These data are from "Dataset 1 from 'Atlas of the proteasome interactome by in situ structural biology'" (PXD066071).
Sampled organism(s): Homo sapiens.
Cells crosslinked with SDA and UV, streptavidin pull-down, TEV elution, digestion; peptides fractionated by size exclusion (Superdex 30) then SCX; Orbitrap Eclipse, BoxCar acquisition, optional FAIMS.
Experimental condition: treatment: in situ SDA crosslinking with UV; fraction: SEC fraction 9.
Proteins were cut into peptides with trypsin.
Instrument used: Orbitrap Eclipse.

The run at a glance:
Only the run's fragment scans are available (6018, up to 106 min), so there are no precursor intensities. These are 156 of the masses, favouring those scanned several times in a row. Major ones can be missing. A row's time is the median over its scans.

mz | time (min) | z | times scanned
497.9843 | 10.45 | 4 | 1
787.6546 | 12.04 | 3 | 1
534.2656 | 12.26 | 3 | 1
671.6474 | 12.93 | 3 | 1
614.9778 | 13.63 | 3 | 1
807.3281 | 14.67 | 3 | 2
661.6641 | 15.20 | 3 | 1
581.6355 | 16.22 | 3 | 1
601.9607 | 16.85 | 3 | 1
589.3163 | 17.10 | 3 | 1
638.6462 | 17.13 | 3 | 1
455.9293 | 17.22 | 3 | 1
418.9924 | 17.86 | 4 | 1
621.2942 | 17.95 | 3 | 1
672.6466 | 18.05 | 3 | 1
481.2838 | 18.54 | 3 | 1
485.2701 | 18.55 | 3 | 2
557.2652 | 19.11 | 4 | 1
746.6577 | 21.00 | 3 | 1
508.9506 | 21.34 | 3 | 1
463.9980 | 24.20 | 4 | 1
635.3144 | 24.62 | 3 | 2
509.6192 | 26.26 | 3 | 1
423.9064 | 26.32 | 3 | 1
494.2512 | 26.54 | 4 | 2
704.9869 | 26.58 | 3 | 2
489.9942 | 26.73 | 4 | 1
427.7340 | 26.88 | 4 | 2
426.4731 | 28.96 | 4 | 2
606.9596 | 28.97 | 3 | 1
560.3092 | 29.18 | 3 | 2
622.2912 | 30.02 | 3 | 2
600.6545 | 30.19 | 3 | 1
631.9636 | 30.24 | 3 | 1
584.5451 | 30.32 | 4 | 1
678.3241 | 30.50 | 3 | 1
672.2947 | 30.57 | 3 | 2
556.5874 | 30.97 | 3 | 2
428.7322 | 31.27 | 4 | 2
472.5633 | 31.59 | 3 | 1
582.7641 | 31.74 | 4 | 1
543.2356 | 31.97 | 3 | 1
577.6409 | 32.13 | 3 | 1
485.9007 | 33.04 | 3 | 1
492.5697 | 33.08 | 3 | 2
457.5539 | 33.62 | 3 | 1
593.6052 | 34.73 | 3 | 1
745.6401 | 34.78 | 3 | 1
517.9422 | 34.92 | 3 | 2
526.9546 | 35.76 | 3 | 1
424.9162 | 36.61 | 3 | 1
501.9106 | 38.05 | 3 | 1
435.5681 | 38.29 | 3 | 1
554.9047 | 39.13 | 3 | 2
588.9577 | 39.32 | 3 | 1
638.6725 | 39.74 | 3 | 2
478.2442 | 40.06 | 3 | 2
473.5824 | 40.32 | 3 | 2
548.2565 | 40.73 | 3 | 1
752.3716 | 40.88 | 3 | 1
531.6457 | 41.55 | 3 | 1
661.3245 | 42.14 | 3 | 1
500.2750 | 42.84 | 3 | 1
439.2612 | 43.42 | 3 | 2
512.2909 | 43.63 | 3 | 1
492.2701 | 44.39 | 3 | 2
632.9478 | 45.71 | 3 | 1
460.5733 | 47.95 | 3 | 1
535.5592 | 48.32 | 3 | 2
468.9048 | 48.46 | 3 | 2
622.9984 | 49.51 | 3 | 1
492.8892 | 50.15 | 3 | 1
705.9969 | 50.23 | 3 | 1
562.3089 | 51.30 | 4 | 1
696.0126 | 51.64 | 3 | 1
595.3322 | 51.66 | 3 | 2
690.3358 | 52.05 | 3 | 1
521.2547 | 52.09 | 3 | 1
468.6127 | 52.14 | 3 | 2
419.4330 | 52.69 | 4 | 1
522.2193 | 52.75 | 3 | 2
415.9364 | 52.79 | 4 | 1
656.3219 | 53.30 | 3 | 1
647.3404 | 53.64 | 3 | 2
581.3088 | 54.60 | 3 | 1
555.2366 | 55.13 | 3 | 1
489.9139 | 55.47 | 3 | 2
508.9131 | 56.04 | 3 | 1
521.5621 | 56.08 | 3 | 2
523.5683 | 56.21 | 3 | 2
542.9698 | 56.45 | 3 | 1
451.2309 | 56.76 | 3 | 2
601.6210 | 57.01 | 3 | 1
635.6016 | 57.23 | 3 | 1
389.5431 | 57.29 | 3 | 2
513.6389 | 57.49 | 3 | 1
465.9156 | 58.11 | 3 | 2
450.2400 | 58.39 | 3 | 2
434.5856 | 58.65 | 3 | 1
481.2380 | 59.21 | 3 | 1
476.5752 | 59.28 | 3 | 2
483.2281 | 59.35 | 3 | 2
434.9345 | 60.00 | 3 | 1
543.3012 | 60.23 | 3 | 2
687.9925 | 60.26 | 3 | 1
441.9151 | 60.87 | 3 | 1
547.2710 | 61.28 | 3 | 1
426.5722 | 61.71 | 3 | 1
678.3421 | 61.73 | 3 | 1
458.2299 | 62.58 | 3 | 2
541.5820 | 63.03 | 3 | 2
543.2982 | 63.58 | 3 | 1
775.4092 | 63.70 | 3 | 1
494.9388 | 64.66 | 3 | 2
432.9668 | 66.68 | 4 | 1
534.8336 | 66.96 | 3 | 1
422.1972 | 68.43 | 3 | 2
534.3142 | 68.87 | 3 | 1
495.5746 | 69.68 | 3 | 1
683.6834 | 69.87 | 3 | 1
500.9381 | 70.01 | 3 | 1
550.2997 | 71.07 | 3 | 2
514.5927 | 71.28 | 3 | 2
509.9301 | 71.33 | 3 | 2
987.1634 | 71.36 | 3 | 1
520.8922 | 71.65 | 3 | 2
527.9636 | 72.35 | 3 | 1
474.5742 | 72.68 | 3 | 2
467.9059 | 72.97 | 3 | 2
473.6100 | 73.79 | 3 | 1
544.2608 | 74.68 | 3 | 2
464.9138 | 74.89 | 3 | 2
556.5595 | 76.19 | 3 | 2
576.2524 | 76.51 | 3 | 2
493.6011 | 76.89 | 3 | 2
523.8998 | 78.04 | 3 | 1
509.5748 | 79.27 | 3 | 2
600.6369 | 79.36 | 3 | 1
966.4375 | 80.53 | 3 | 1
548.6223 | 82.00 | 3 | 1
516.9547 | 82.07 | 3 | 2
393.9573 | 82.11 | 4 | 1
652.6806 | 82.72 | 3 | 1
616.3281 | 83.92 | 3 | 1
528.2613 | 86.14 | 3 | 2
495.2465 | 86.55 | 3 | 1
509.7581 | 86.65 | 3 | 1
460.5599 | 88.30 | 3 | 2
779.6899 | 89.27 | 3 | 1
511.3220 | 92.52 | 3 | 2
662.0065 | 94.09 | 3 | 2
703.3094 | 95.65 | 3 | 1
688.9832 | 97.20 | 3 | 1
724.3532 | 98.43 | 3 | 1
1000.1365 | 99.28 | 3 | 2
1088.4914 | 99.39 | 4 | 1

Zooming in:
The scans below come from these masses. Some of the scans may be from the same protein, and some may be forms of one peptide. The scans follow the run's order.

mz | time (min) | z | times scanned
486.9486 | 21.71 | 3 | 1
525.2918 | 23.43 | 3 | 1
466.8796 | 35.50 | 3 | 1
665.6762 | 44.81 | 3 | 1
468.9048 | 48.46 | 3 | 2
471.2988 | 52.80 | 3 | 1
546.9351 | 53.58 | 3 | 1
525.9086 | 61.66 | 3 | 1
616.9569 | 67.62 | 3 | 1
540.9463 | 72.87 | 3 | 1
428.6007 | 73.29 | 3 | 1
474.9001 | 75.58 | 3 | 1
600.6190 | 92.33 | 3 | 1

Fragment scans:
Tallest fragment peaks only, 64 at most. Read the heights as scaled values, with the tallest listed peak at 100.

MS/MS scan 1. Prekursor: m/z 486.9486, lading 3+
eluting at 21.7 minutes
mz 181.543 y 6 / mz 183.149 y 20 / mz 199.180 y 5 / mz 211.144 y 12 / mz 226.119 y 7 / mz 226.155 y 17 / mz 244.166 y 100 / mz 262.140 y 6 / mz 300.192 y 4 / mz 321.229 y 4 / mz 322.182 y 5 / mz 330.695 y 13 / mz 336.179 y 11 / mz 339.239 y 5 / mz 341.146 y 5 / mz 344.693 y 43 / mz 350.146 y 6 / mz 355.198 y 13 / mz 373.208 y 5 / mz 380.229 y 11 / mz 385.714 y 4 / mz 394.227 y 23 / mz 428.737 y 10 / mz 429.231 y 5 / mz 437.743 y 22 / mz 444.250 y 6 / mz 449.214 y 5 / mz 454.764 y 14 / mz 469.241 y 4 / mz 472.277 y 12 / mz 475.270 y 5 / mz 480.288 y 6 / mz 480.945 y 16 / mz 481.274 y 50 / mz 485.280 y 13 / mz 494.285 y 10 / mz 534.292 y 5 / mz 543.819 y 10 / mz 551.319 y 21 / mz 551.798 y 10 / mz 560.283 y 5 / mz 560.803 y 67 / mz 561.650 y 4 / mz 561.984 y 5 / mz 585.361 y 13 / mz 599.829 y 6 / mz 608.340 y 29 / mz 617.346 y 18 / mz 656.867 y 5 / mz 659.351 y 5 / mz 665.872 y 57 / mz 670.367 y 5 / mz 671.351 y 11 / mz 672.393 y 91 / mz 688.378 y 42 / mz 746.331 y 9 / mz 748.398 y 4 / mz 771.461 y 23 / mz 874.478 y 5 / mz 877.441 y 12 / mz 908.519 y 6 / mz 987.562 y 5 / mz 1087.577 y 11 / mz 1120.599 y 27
Hits:
#1 KPLPDHVSIVEPK | 0.99
Protein: Small ribosomal subunit protein uS3 (RPS3, P23396)
Matched peaks: PL-CO internal 183.15 | PL internal 211.14 | b2 226.16 | y2 244.17 | VSI internal 300.19 | b3-H2O 321.23 | b6-NH3++ 336.18 | b3 339.24 | b6++ 344.69 | PDH internal 350.15 | y3-H2O 355.20 | y3 373.21 | b7-NH3++ 385.71 | b7++ 394.23 | b8-H2O++ 428.74 | b8-NH3++ 429.23 | b8++ 437.74 | y12+++ 444.25 | PDHV internal 449.21 | y8++ 454.76 | y4 472.28 | prec-H2O+++ 480.95 | prec-NH3+++ 481.27 | b9-H2O++ 485.28 | b9++ 494.29 | b5-NH3 534.29 | b10++ 543.82 | b5 551.32 | y10-H2O++ 551.80 | PLPDH internal 560.28 | y10++ 560.80 | y5 585.36 | b11-NH3++ 599.83 | b11++ 608.34 | y11++ 617.35 | b12++ 656.87 | PLPDHV internal 659.35 | y12++ 665.87 | b6-H2O 670.37 | b6-NH3 671.35 | y6 672.39 | b6 688.38 | y7 771.46 | b8 874.48 | y8 908.52 | b9 987.56 | y10 1120.60

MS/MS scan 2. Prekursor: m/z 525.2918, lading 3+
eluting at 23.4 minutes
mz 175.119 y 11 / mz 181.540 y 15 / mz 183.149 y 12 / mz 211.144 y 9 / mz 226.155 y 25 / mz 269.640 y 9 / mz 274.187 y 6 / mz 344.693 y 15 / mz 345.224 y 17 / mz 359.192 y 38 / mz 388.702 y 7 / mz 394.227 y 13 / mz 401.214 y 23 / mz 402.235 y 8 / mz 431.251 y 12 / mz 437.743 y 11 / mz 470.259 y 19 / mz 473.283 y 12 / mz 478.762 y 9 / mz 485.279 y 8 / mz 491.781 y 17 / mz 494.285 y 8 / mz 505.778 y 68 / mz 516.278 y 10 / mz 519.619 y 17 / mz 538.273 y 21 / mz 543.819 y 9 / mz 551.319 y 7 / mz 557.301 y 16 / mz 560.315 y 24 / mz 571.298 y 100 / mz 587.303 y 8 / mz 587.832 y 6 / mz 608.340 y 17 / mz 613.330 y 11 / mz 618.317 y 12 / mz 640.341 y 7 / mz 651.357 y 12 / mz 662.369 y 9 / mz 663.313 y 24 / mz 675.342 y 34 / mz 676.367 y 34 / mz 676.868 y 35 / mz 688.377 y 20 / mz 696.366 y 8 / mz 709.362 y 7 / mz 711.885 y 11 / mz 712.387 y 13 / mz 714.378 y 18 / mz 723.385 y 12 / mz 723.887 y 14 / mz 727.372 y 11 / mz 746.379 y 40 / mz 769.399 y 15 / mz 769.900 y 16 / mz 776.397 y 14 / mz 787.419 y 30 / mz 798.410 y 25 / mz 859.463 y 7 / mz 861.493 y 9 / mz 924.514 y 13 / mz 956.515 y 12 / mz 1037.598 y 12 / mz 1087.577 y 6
Against scan 1, this peptide measures about 115.03 Da heavier. Recurring here: scan 1's b5, b6, b6++, b7++, b8++, b9++, b10++ and b11++. Shifted by that mass, divided by the ion's charge: scan 1's y2 to 359.19 (y3 here), y4 to 587.30 (y5 here), y6 to 787.42 (y7 here), y10++ to 618.32 (y11++ here), y12++ to 723.39 (y13++ here).
Hits:
#1 KPLPDHVSIVEPKD | 0.99
Protein: Small ribosomal subunit protein uS3 (RPS3, P23396)
Matched peaks: b2 226.16 | b6++ 344.69 | y3 359.19 | b7++ 394.23 | b8++ 437.74 | b9-H2O++ 485.28 | b9++ 494.29 | prec-NH3+++ 519.62 | b10++ 543.82 | b5 551.32 | y5 587.30 | b11++ 608.34 | y11++ 618.32 | b6 688.38 | y13-H2O++ 714.38 | y13++ 723.39 | y13++ 13C 723.89 | y7 787.42

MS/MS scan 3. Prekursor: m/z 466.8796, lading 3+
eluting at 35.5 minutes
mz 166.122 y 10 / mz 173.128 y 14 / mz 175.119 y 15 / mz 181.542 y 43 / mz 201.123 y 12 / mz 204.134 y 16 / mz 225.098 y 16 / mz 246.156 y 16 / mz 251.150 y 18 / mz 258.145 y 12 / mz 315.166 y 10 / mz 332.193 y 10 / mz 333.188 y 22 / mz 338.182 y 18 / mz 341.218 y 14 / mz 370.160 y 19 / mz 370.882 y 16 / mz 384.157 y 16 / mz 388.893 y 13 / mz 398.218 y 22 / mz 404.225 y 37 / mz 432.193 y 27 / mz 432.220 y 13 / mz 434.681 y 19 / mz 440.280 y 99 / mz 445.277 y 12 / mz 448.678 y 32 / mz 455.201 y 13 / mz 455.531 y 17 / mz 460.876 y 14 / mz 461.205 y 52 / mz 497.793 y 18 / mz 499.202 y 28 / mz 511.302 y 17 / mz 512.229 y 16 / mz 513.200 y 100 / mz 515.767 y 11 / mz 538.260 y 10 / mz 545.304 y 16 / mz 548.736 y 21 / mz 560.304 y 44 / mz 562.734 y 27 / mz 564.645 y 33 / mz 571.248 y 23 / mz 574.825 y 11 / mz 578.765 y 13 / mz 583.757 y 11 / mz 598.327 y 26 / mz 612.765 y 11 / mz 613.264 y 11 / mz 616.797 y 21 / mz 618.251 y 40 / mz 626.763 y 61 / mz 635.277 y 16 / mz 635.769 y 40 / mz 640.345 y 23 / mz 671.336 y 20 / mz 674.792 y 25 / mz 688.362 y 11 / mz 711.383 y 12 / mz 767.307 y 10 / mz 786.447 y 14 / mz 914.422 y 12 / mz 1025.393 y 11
Hits: not identified

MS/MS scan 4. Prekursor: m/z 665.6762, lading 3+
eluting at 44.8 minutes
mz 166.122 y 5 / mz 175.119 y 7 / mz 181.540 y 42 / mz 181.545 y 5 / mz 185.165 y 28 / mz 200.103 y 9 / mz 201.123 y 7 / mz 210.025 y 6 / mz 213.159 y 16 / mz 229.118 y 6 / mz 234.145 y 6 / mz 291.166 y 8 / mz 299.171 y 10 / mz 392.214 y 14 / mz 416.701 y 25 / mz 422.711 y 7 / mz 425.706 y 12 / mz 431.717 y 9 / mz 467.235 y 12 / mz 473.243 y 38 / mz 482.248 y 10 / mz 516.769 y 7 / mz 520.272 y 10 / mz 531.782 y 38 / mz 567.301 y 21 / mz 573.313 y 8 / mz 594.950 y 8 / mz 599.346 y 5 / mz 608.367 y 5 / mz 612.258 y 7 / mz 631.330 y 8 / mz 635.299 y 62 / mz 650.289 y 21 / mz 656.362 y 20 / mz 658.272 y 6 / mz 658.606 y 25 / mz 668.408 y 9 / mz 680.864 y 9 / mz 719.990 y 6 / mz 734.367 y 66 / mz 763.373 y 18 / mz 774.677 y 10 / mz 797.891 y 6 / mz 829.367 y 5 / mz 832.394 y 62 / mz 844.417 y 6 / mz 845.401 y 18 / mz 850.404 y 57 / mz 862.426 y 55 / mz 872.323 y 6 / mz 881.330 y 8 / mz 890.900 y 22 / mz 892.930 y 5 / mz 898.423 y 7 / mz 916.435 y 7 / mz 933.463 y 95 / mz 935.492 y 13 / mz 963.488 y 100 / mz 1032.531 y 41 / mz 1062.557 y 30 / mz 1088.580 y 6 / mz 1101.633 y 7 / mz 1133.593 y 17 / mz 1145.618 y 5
Hits:
#1 RQSYDISIVAQVDQTGSK | 0.99
Protein: Histone-arginine methyltransferase CARM1 (CARM1, Q86X55)
Matched peaks: IV-CO internal 185.17 | AQ internal 200.10 | IS internal 201.12 | IV internal 213.16 | DI internal 229.12 | y2 234.15 | y3 291.17 | VAQ internal 299.17 | y4 392.21 | b7-H2O++ 416.70 | y8-H2O++ 422.71 | b7++ 425.71 | y8++ 431.72 | y9++ 467.24 | b8-H2O++ 473.24 | b8++ 482.25 | y10++ 516.77 | y5 520.27 | b9++ 531.78 | b10++ 567.30 | y11++ 573.31 | b11++ 631.33 | y6 635.30 | b5 650.29 | b12++ 680.86 | y7 734.37 | b6 763.37 | b7-H2O 832.39 | y8-H2O 844.42 | y8-NH3 845.40 | b7 850.40 | y8 862.43 | y9-NH3 916.44 | y9 933.46 | a8 935.49 | b8 963.49 | y10 1032.53 | b9 1062.56 | b10 1133.59 | y11 1145.62

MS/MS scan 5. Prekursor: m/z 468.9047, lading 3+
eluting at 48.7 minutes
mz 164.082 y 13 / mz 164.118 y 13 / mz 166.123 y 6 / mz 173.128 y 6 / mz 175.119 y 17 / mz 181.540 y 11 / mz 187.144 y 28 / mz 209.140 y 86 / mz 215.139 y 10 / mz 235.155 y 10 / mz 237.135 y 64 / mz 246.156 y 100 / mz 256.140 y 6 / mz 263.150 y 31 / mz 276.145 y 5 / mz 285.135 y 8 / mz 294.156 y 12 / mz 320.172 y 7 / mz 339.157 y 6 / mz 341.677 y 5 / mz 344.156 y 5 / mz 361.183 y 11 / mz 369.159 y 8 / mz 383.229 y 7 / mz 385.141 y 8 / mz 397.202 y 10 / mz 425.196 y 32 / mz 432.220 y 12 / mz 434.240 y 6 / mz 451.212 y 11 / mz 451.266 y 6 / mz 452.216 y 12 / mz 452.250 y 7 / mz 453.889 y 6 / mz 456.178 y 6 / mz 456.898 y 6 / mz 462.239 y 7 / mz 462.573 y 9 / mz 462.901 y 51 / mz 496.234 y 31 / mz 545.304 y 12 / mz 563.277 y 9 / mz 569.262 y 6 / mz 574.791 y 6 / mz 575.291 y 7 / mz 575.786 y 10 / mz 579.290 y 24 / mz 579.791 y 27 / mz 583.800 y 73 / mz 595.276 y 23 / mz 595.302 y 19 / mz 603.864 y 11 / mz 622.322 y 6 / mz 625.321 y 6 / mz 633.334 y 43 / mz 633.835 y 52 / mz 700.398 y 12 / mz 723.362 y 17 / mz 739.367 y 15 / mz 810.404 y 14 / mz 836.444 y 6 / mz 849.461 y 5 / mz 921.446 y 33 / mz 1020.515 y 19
Hits:
#1 HVGMAVAGLLADAR + an aluminium ion in place of three protons (+23.958 Da) (site open) | 0.90
Protein: Proteasome subunit alpha type-3 (PSMA3, P25788)
Matched peaks: y1 175.12 | a2 209.14 | b2 237.14 | y2 246.16 | b3-H2O 276.15 | y5++ 285.14 | b3 294.16 | y6++ 341.68 | y7-H2O++ 361.18 | y3 385.14 | a4 397.20 | b4 425.20 | y4 456.18 | prec-H2O+++ 462.90 | b5 496.23 | y5 569.26 | y12-H2O++ 575.79 | b6 595.30 | y13-H2O++ 625.32 | b8 723.36 | y7 739.37 | y8 810.40 | b9 836.44

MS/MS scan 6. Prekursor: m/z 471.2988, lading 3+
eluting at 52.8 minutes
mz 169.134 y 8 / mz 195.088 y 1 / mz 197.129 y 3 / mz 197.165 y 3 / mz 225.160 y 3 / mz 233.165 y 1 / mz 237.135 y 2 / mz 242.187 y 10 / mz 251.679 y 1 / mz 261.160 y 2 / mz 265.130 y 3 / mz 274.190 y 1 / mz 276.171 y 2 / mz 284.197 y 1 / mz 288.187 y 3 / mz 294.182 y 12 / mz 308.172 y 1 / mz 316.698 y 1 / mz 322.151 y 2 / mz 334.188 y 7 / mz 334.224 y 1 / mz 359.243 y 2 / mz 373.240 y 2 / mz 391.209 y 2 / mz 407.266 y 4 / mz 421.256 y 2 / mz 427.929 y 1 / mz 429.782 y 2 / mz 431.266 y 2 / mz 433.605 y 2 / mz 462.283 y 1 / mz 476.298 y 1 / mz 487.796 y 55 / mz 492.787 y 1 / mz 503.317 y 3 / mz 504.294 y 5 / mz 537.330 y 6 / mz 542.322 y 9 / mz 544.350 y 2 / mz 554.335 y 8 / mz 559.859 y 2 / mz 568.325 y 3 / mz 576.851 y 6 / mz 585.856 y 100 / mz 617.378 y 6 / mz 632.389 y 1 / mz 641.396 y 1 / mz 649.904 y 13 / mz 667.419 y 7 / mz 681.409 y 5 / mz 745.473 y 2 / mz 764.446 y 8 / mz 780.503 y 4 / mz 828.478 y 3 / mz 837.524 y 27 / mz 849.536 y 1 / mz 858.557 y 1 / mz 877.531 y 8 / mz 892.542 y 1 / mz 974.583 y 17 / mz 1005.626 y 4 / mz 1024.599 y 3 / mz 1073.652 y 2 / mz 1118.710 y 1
Hits:
#1 LKPVHGLIFLFK | 0.99
Protein: Ubiquitin carboxyl-terminal hydrolase isozyme L5 (UCHL5, Q9Y5K5)
Matched peaks: PV-CO internal 169.13 | HG internal 195.09 | PV internal 197.13 | b2-NH3 225.16 | IF-CO internal 233.17 | VH internal 237.14 | b2 242.19 | IF internal 261.16 | y2-H2O 276.17 | GLI internal 284.20 | b5++ 288.19 | y2 294.18 | HGL internal 308.17 | b6++ 316.70 | PVH internal 334.19 | b7++ 373.24 | PVHG internal 391.21 | y3 407.27 | HGLI internal 421.26 | b8++ 429.78 | GLIF internal 431.27 | y11+++ 433.61 | KPVH internal 462.28 | y8++ 487.80 | b9++ 503.32 | PVHGL internal 504.29 | y9++ 537.33 | y4 554.34 | b10++ 559.86 | y10++ 585.86 | PVHGLI internal 617.38 | b6 632.39 | y11-NH3++ 641.40 | y11++ 649.90 | y5 667.42 | b7 745.47 | y6 780.50 | y7 837.52 | b8 858.56 | y8 974.58 | b9 1005.63 | y9 1073.65 | b10 1118.71

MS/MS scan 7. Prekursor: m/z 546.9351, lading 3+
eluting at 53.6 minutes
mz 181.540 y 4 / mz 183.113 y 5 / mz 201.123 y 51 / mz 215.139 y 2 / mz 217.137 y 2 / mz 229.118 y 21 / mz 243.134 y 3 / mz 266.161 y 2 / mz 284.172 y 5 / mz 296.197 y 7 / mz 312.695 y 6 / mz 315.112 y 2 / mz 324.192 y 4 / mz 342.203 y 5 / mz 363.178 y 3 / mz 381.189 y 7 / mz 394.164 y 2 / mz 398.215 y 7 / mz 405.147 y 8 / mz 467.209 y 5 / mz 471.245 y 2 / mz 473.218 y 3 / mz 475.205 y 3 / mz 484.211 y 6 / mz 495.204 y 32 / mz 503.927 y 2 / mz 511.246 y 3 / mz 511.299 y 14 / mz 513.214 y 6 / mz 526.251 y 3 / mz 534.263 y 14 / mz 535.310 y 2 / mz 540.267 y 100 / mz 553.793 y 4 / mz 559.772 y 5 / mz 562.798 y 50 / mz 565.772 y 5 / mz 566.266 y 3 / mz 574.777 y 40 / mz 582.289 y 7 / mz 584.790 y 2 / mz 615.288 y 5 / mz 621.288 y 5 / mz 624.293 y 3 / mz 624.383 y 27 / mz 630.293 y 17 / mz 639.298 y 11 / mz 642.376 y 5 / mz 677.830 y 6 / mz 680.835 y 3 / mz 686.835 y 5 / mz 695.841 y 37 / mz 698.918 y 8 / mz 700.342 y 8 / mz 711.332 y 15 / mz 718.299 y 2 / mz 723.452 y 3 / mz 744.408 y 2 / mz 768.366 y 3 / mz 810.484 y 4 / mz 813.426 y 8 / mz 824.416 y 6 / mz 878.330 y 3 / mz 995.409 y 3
Hits: unidentified

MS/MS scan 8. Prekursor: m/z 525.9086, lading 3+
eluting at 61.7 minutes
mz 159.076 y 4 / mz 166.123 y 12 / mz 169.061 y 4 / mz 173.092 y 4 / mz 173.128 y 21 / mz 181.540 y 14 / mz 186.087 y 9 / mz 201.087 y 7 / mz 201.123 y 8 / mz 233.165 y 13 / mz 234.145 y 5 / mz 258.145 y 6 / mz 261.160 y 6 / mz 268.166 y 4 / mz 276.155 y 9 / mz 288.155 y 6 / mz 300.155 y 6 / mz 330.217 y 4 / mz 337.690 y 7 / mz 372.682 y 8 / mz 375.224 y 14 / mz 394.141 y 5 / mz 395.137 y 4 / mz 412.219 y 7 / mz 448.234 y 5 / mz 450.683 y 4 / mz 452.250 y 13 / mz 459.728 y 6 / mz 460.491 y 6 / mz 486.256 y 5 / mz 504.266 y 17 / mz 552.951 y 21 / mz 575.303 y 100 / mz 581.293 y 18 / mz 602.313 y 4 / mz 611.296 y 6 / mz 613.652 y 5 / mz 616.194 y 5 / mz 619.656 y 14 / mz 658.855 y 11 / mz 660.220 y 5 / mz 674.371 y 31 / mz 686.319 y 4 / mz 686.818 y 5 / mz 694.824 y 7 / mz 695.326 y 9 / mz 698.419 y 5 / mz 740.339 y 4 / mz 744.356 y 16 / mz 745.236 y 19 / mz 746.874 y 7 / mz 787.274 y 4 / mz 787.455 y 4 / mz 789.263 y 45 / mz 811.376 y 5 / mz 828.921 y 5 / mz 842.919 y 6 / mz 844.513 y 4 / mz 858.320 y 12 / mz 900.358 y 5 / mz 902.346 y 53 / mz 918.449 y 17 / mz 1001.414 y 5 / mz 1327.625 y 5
Hits:
#1 GQFSTDELVAEVEK with an aluminium ion in place of three protons (+23.958 Da) (unlocalised) | 0.90
Protein: Clathrin heavy chain 1 (CLTC, Q00610) (or a close relative)
Matched peaks: b2-NH3 169.06 | AE-CO internal 173.09 | b2 186.09 | AE internal 201.09 | y2-H2O 258.15 | y2 276.16 | y5++ 288.16 | VAE internal 300.16 | y6++ 337.69 | y3 375.22 | y4-H2O 486.26 | y4 504.27 | y5 575.30 | b6 660.22 | y6 674.37 | y12-H2O++ 686.82 | y7 787.46 | b7 789.26 | b8 902.35 | b9 1001.41

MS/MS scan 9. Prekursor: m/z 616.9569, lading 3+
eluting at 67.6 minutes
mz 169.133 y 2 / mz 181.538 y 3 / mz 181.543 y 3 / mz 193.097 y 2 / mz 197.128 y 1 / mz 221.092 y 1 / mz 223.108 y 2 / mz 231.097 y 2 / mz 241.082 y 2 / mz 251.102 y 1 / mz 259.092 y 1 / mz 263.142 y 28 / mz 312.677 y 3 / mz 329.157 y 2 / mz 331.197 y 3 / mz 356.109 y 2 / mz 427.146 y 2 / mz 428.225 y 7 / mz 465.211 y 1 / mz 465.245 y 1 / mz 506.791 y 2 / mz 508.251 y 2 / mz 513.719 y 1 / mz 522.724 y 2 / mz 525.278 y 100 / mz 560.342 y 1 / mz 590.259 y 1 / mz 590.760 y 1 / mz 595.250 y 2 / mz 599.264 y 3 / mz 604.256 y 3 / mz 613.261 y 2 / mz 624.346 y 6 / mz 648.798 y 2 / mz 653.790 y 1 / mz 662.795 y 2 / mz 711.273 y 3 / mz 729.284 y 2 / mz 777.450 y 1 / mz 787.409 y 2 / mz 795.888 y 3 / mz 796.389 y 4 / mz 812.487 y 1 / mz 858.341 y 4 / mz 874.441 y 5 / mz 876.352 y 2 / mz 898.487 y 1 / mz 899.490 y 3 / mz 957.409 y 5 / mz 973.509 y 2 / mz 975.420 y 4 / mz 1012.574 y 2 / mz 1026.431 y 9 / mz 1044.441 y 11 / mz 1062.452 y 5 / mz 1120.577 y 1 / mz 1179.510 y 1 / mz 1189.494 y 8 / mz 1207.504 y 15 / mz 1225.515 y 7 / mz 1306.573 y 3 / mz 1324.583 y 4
Hits:
#1 EEDAFHFVSYVPVN(-17.03)GR | 0.70
Protein: Ubiquitin carboxyl-terminal hydrolase isozyme L5 (UCHL5, Q9Y5K5), if the peptide is right
Matched peaks: VP-CO internal 169.13 | VP internal 197.13 | SY-CO internal 223.11 | a2 231.10 | b2-H2O 241.08 | SY internal 251.10 | b2 259.09 | y5++ 263.14 | y6++ 312.68 | y3 329.16 | b3-H2O 356.11 | b4-H2O 427.15 | y4 428.23 | y5-NH3 508.25 | b9-H2O++ 522.72 | y5 525.28 | b10-H2O++ 604.26 | b10++ 613.26 | y6 624.35 | b11-H2O++ 653.79 | b11++ 662.80 | b6-H2O 711.27 | b6 729.28 | y7 787.41 | y14++ 795.89 | y14++ 13C 796.39 | b7-H2O 858.34 | y8 874.44 | b7 876.35 | b8-H2O 957.41 | y9 973.51 | b8 975.42 | b9-H2O 1044.44 | b9 1062.45 | y10 1120.58 | b10-H2O 1207.50 | b10 1225.52 | b11-H2O 1306.57 | b11 1324.58

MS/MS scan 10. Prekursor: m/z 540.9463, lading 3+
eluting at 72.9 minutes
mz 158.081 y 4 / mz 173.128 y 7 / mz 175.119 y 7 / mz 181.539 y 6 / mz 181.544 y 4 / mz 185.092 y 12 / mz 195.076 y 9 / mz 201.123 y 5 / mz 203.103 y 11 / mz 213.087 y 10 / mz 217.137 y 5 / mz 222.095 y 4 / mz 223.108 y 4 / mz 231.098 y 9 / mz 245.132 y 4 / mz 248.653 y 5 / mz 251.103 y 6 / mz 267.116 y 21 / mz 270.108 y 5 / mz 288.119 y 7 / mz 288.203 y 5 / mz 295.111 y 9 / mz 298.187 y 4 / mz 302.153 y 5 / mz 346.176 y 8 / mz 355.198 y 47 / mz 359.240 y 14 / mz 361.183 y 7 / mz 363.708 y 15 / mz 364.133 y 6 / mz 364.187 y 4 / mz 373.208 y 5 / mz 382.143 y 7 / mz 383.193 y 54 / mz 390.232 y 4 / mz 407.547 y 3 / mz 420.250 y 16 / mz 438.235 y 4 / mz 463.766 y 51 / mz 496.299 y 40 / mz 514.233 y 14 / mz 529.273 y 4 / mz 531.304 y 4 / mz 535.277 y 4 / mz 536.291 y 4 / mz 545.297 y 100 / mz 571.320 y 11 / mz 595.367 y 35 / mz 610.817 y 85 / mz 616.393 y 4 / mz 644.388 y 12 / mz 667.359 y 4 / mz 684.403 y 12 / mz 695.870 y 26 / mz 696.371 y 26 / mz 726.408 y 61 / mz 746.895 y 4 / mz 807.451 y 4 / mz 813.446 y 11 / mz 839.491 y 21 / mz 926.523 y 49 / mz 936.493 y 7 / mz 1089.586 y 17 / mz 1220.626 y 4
Hits:
#1 ETGLMYSIMVHALR | 0.99
Protein: DNA-dependent protein kinase catalytic subunit (PRKDC, P78527)
Matched peaks: SI-CO internal 173.13 | y1 175.12 | SI internal 201.12 | a2 203.10 | b2-H2O 213.09 | LM-CO internal 217.14 | YS-CO internal 223.11 | b2 231.10 | LM internal 245.13 | y4++ 248.65 | YS internal 251.10 | MY-CO internal 267.12 | b3-H2O 270.11 | b3 288.12 | y2 288.20 | MY internal 295.11 | y5++ 298.19 | GLM internal 302.15 | YSI-H2O internal 346.18 | y6-NH3++ 355.20 | y3 359.24 | y6++ 363.71 | MYS-H2O internal 364.13 | YSI internal 364.19 | MYS internal 382.14 | b4-H2O 383.19 | y7++ 420.25 | y8++ 463.77 | y4 496.30 | b5-H2O 514.23 | y9-H2O++ 536.29 | y9++ 545.30 | y5 595.37 | y10++ 610.82 | y11++ 667.36 | y12++ 695.87 | y12++ 13C 696.37 | y6 726.41 | y7 839.49 | y8 926.52 | y9 1089.59 | y10 1220.63

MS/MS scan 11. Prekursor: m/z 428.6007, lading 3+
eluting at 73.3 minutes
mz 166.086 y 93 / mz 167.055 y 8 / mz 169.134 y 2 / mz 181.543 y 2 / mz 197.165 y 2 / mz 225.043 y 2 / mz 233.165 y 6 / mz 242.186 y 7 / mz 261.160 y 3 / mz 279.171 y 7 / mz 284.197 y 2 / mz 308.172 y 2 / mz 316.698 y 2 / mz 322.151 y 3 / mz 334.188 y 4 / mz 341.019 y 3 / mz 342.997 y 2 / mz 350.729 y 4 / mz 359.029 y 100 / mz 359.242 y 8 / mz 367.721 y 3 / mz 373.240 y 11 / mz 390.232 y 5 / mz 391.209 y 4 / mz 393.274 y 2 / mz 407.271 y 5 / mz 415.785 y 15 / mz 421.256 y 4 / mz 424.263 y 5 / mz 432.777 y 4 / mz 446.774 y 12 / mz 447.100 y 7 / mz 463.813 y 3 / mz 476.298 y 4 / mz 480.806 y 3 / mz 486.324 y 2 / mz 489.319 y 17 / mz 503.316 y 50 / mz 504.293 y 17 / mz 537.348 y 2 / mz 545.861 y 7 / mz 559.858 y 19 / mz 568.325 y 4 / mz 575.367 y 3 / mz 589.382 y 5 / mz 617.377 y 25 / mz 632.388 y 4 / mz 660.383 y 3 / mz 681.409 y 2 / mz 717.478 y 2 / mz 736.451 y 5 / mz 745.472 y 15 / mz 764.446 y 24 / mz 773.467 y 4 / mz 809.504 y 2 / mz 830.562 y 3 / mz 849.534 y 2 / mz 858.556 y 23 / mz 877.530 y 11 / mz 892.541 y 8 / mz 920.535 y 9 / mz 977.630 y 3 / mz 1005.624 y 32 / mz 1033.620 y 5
Compared with scan 6, this peptide measures about 128.09 Da lighter. Shared peaks include that scan's b6, b6++, b7, b7++, b8, b9, b9++ and b10++. Shifted by that mass: scan 6's y2 to 166.09 (y1 here), y3 to 279.17 (y2 here).
Hits:
#1 LKPVHGLIFLF | 0.99
Protein: Ubiquitin carboxyl-terminal hydrolase isozyme L5 (UCHL5, Q9Y5K5)
Matched peaks: y1 166.09 | b2 242.19 | y2-H2O 261.16 | y2 279.17 | GLI internal 284.20 | HGL internal 308.17 | b6++ 316.70 | PVH internal 334.19 | b7++ 373.24 | PVHG internal 391.21 | HGLI internal 421.26 | b9++ 503.32 | PVHGL internal 504.29 | b10++ 559.86 | b5 575.37 | PVHGLI internal 617.38 | b6 632.39 | a7 717.48 | b7 745.47 | a8 830.56 | b8 858.56 | a9 977.63 | b9 1005.62

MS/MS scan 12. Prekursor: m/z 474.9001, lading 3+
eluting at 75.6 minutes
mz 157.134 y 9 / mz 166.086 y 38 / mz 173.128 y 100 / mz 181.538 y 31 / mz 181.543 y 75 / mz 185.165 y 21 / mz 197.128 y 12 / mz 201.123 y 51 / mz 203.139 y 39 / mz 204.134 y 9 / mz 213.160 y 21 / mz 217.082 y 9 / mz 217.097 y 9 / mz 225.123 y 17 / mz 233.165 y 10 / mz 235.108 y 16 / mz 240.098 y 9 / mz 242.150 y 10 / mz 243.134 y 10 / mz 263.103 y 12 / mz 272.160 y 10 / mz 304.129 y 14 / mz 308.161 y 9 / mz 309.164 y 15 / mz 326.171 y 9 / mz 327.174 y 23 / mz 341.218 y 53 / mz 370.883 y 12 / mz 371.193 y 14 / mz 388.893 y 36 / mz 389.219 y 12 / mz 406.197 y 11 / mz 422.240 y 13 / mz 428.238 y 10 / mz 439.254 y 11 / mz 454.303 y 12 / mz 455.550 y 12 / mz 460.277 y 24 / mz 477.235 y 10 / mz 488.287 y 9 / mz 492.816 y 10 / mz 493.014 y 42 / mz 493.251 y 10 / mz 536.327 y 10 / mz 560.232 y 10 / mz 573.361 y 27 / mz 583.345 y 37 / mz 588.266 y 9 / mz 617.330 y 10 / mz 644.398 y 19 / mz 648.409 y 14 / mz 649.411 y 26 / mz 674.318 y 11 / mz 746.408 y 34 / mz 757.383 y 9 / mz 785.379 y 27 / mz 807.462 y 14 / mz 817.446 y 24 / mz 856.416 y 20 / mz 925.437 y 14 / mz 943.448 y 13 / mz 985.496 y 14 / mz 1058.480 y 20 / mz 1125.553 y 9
Hits:
#1 SLADIAREEASNF | 0.70
Protein: Proteasome subunit alpha type-3 (PSMA3, P25788), if the peptide is right
Matched peaks: y1 166.09 | a2 173.13 | b2 201.12 | y2-NH3 263.10 | b3 272.16 | b9++ 493.25 | b9 985.50 | b11-H2O 1125.55

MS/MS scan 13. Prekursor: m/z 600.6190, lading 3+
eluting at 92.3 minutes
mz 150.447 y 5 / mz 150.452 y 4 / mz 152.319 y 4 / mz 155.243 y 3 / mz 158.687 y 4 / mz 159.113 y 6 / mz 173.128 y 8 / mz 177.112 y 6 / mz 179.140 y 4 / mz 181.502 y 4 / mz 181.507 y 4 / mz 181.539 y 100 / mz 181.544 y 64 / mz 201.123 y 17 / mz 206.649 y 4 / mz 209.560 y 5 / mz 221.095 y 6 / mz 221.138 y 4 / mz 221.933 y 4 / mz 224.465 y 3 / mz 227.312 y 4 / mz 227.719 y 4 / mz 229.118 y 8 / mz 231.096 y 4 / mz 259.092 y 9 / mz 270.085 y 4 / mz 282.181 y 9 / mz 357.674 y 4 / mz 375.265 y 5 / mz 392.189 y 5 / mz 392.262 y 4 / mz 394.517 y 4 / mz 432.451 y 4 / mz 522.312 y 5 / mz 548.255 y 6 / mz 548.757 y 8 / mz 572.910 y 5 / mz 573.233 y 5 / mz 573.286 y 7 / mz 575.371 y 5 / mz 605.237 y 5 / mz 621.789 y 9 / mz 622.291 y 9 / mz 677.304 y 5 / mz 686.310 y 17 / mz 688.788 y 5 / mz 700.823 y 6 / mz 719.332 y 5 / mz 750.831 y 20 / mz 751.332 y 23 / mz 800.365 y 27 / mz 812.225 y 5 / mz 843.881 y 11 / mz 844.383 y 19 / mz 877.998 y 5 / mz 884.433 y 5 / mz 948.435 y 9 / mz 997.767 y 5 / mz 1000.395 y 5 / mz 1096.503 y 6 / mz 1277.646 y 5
Hits:
#1 LSVEEFFM(+15.99)DLHNFR | 0.99
Protein: Protein diaphanous homolog 1 (DIAPH1, O60610)
Matched peaks: a2 173.13 | b2 201.12 | b3-H2O 282.18 | y8++ 548.26 | y4 573.29 | y9++ 621.79 | y9++ 13C 622.29 | y10-H2O++ 677.30 | y10++ 686.31 | y11++ 750.83 | y11++ 13C 751.33 | y12++ 800.37 | y13++ 843.88 | y13++ 13C 844.38 | y7-CH4SO 884.43 | y7 948.44

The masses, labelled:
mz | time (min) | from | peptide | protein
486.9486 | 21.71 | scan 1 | KPLPDHVSIVEPK | RPS3
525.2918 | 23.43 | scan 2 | KPLPDHVSIVEPKD | RPS3
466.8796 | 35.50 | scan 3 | no label | -
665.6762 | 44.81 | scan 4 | RQSYDISIVAQVDQTGSK | CARM1
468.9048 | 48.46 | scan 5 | HVGMAVAGLLADAR plus an aluminium ion in place of three protons (+23.958 Da), site not determined | PSMA3
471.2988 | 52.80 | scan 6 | LKPVHGLIFLFK | UCHL5
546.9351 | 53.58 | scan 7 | no label | -
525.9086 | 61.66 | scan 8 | GQFSTDELVAEVEK with an aluminium ion in place of three protons (+23.958 Da); the site is not settled | CLTC (or a close relative)
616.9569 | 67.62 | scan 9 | EEDAFHFVSYVPVN(-17.03)GR (uncertain) | UCHL5, if the peptide is right
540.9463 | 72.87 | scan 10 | ETGLMYSIMVHALR | PRKDC
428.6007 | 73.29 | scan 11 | LKPVHGLIFLF | UCHL5
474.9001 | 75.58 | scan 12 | SLADIAREEASNF (uncertain) | PSMA3, if the peptide is right
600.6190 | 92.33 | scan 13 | LSVEEFFM(+15.99)DLHNFR | DIAPH1

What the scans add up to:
- Scans 1 and 2: 2 peptides of Small ribosomal subunit protein uS3 (RPS3, P23396). These scans cover residues 202-215 of its 243 residues.
- Scans 6 and 11: 2 peptides of Ubiquitin carboxyl-terminal hydrolase isozyme L5 (UCHL5, Q9Y5K5). These scans cover residues 46-57 of its 329 residues. Scan 9 may belong here too.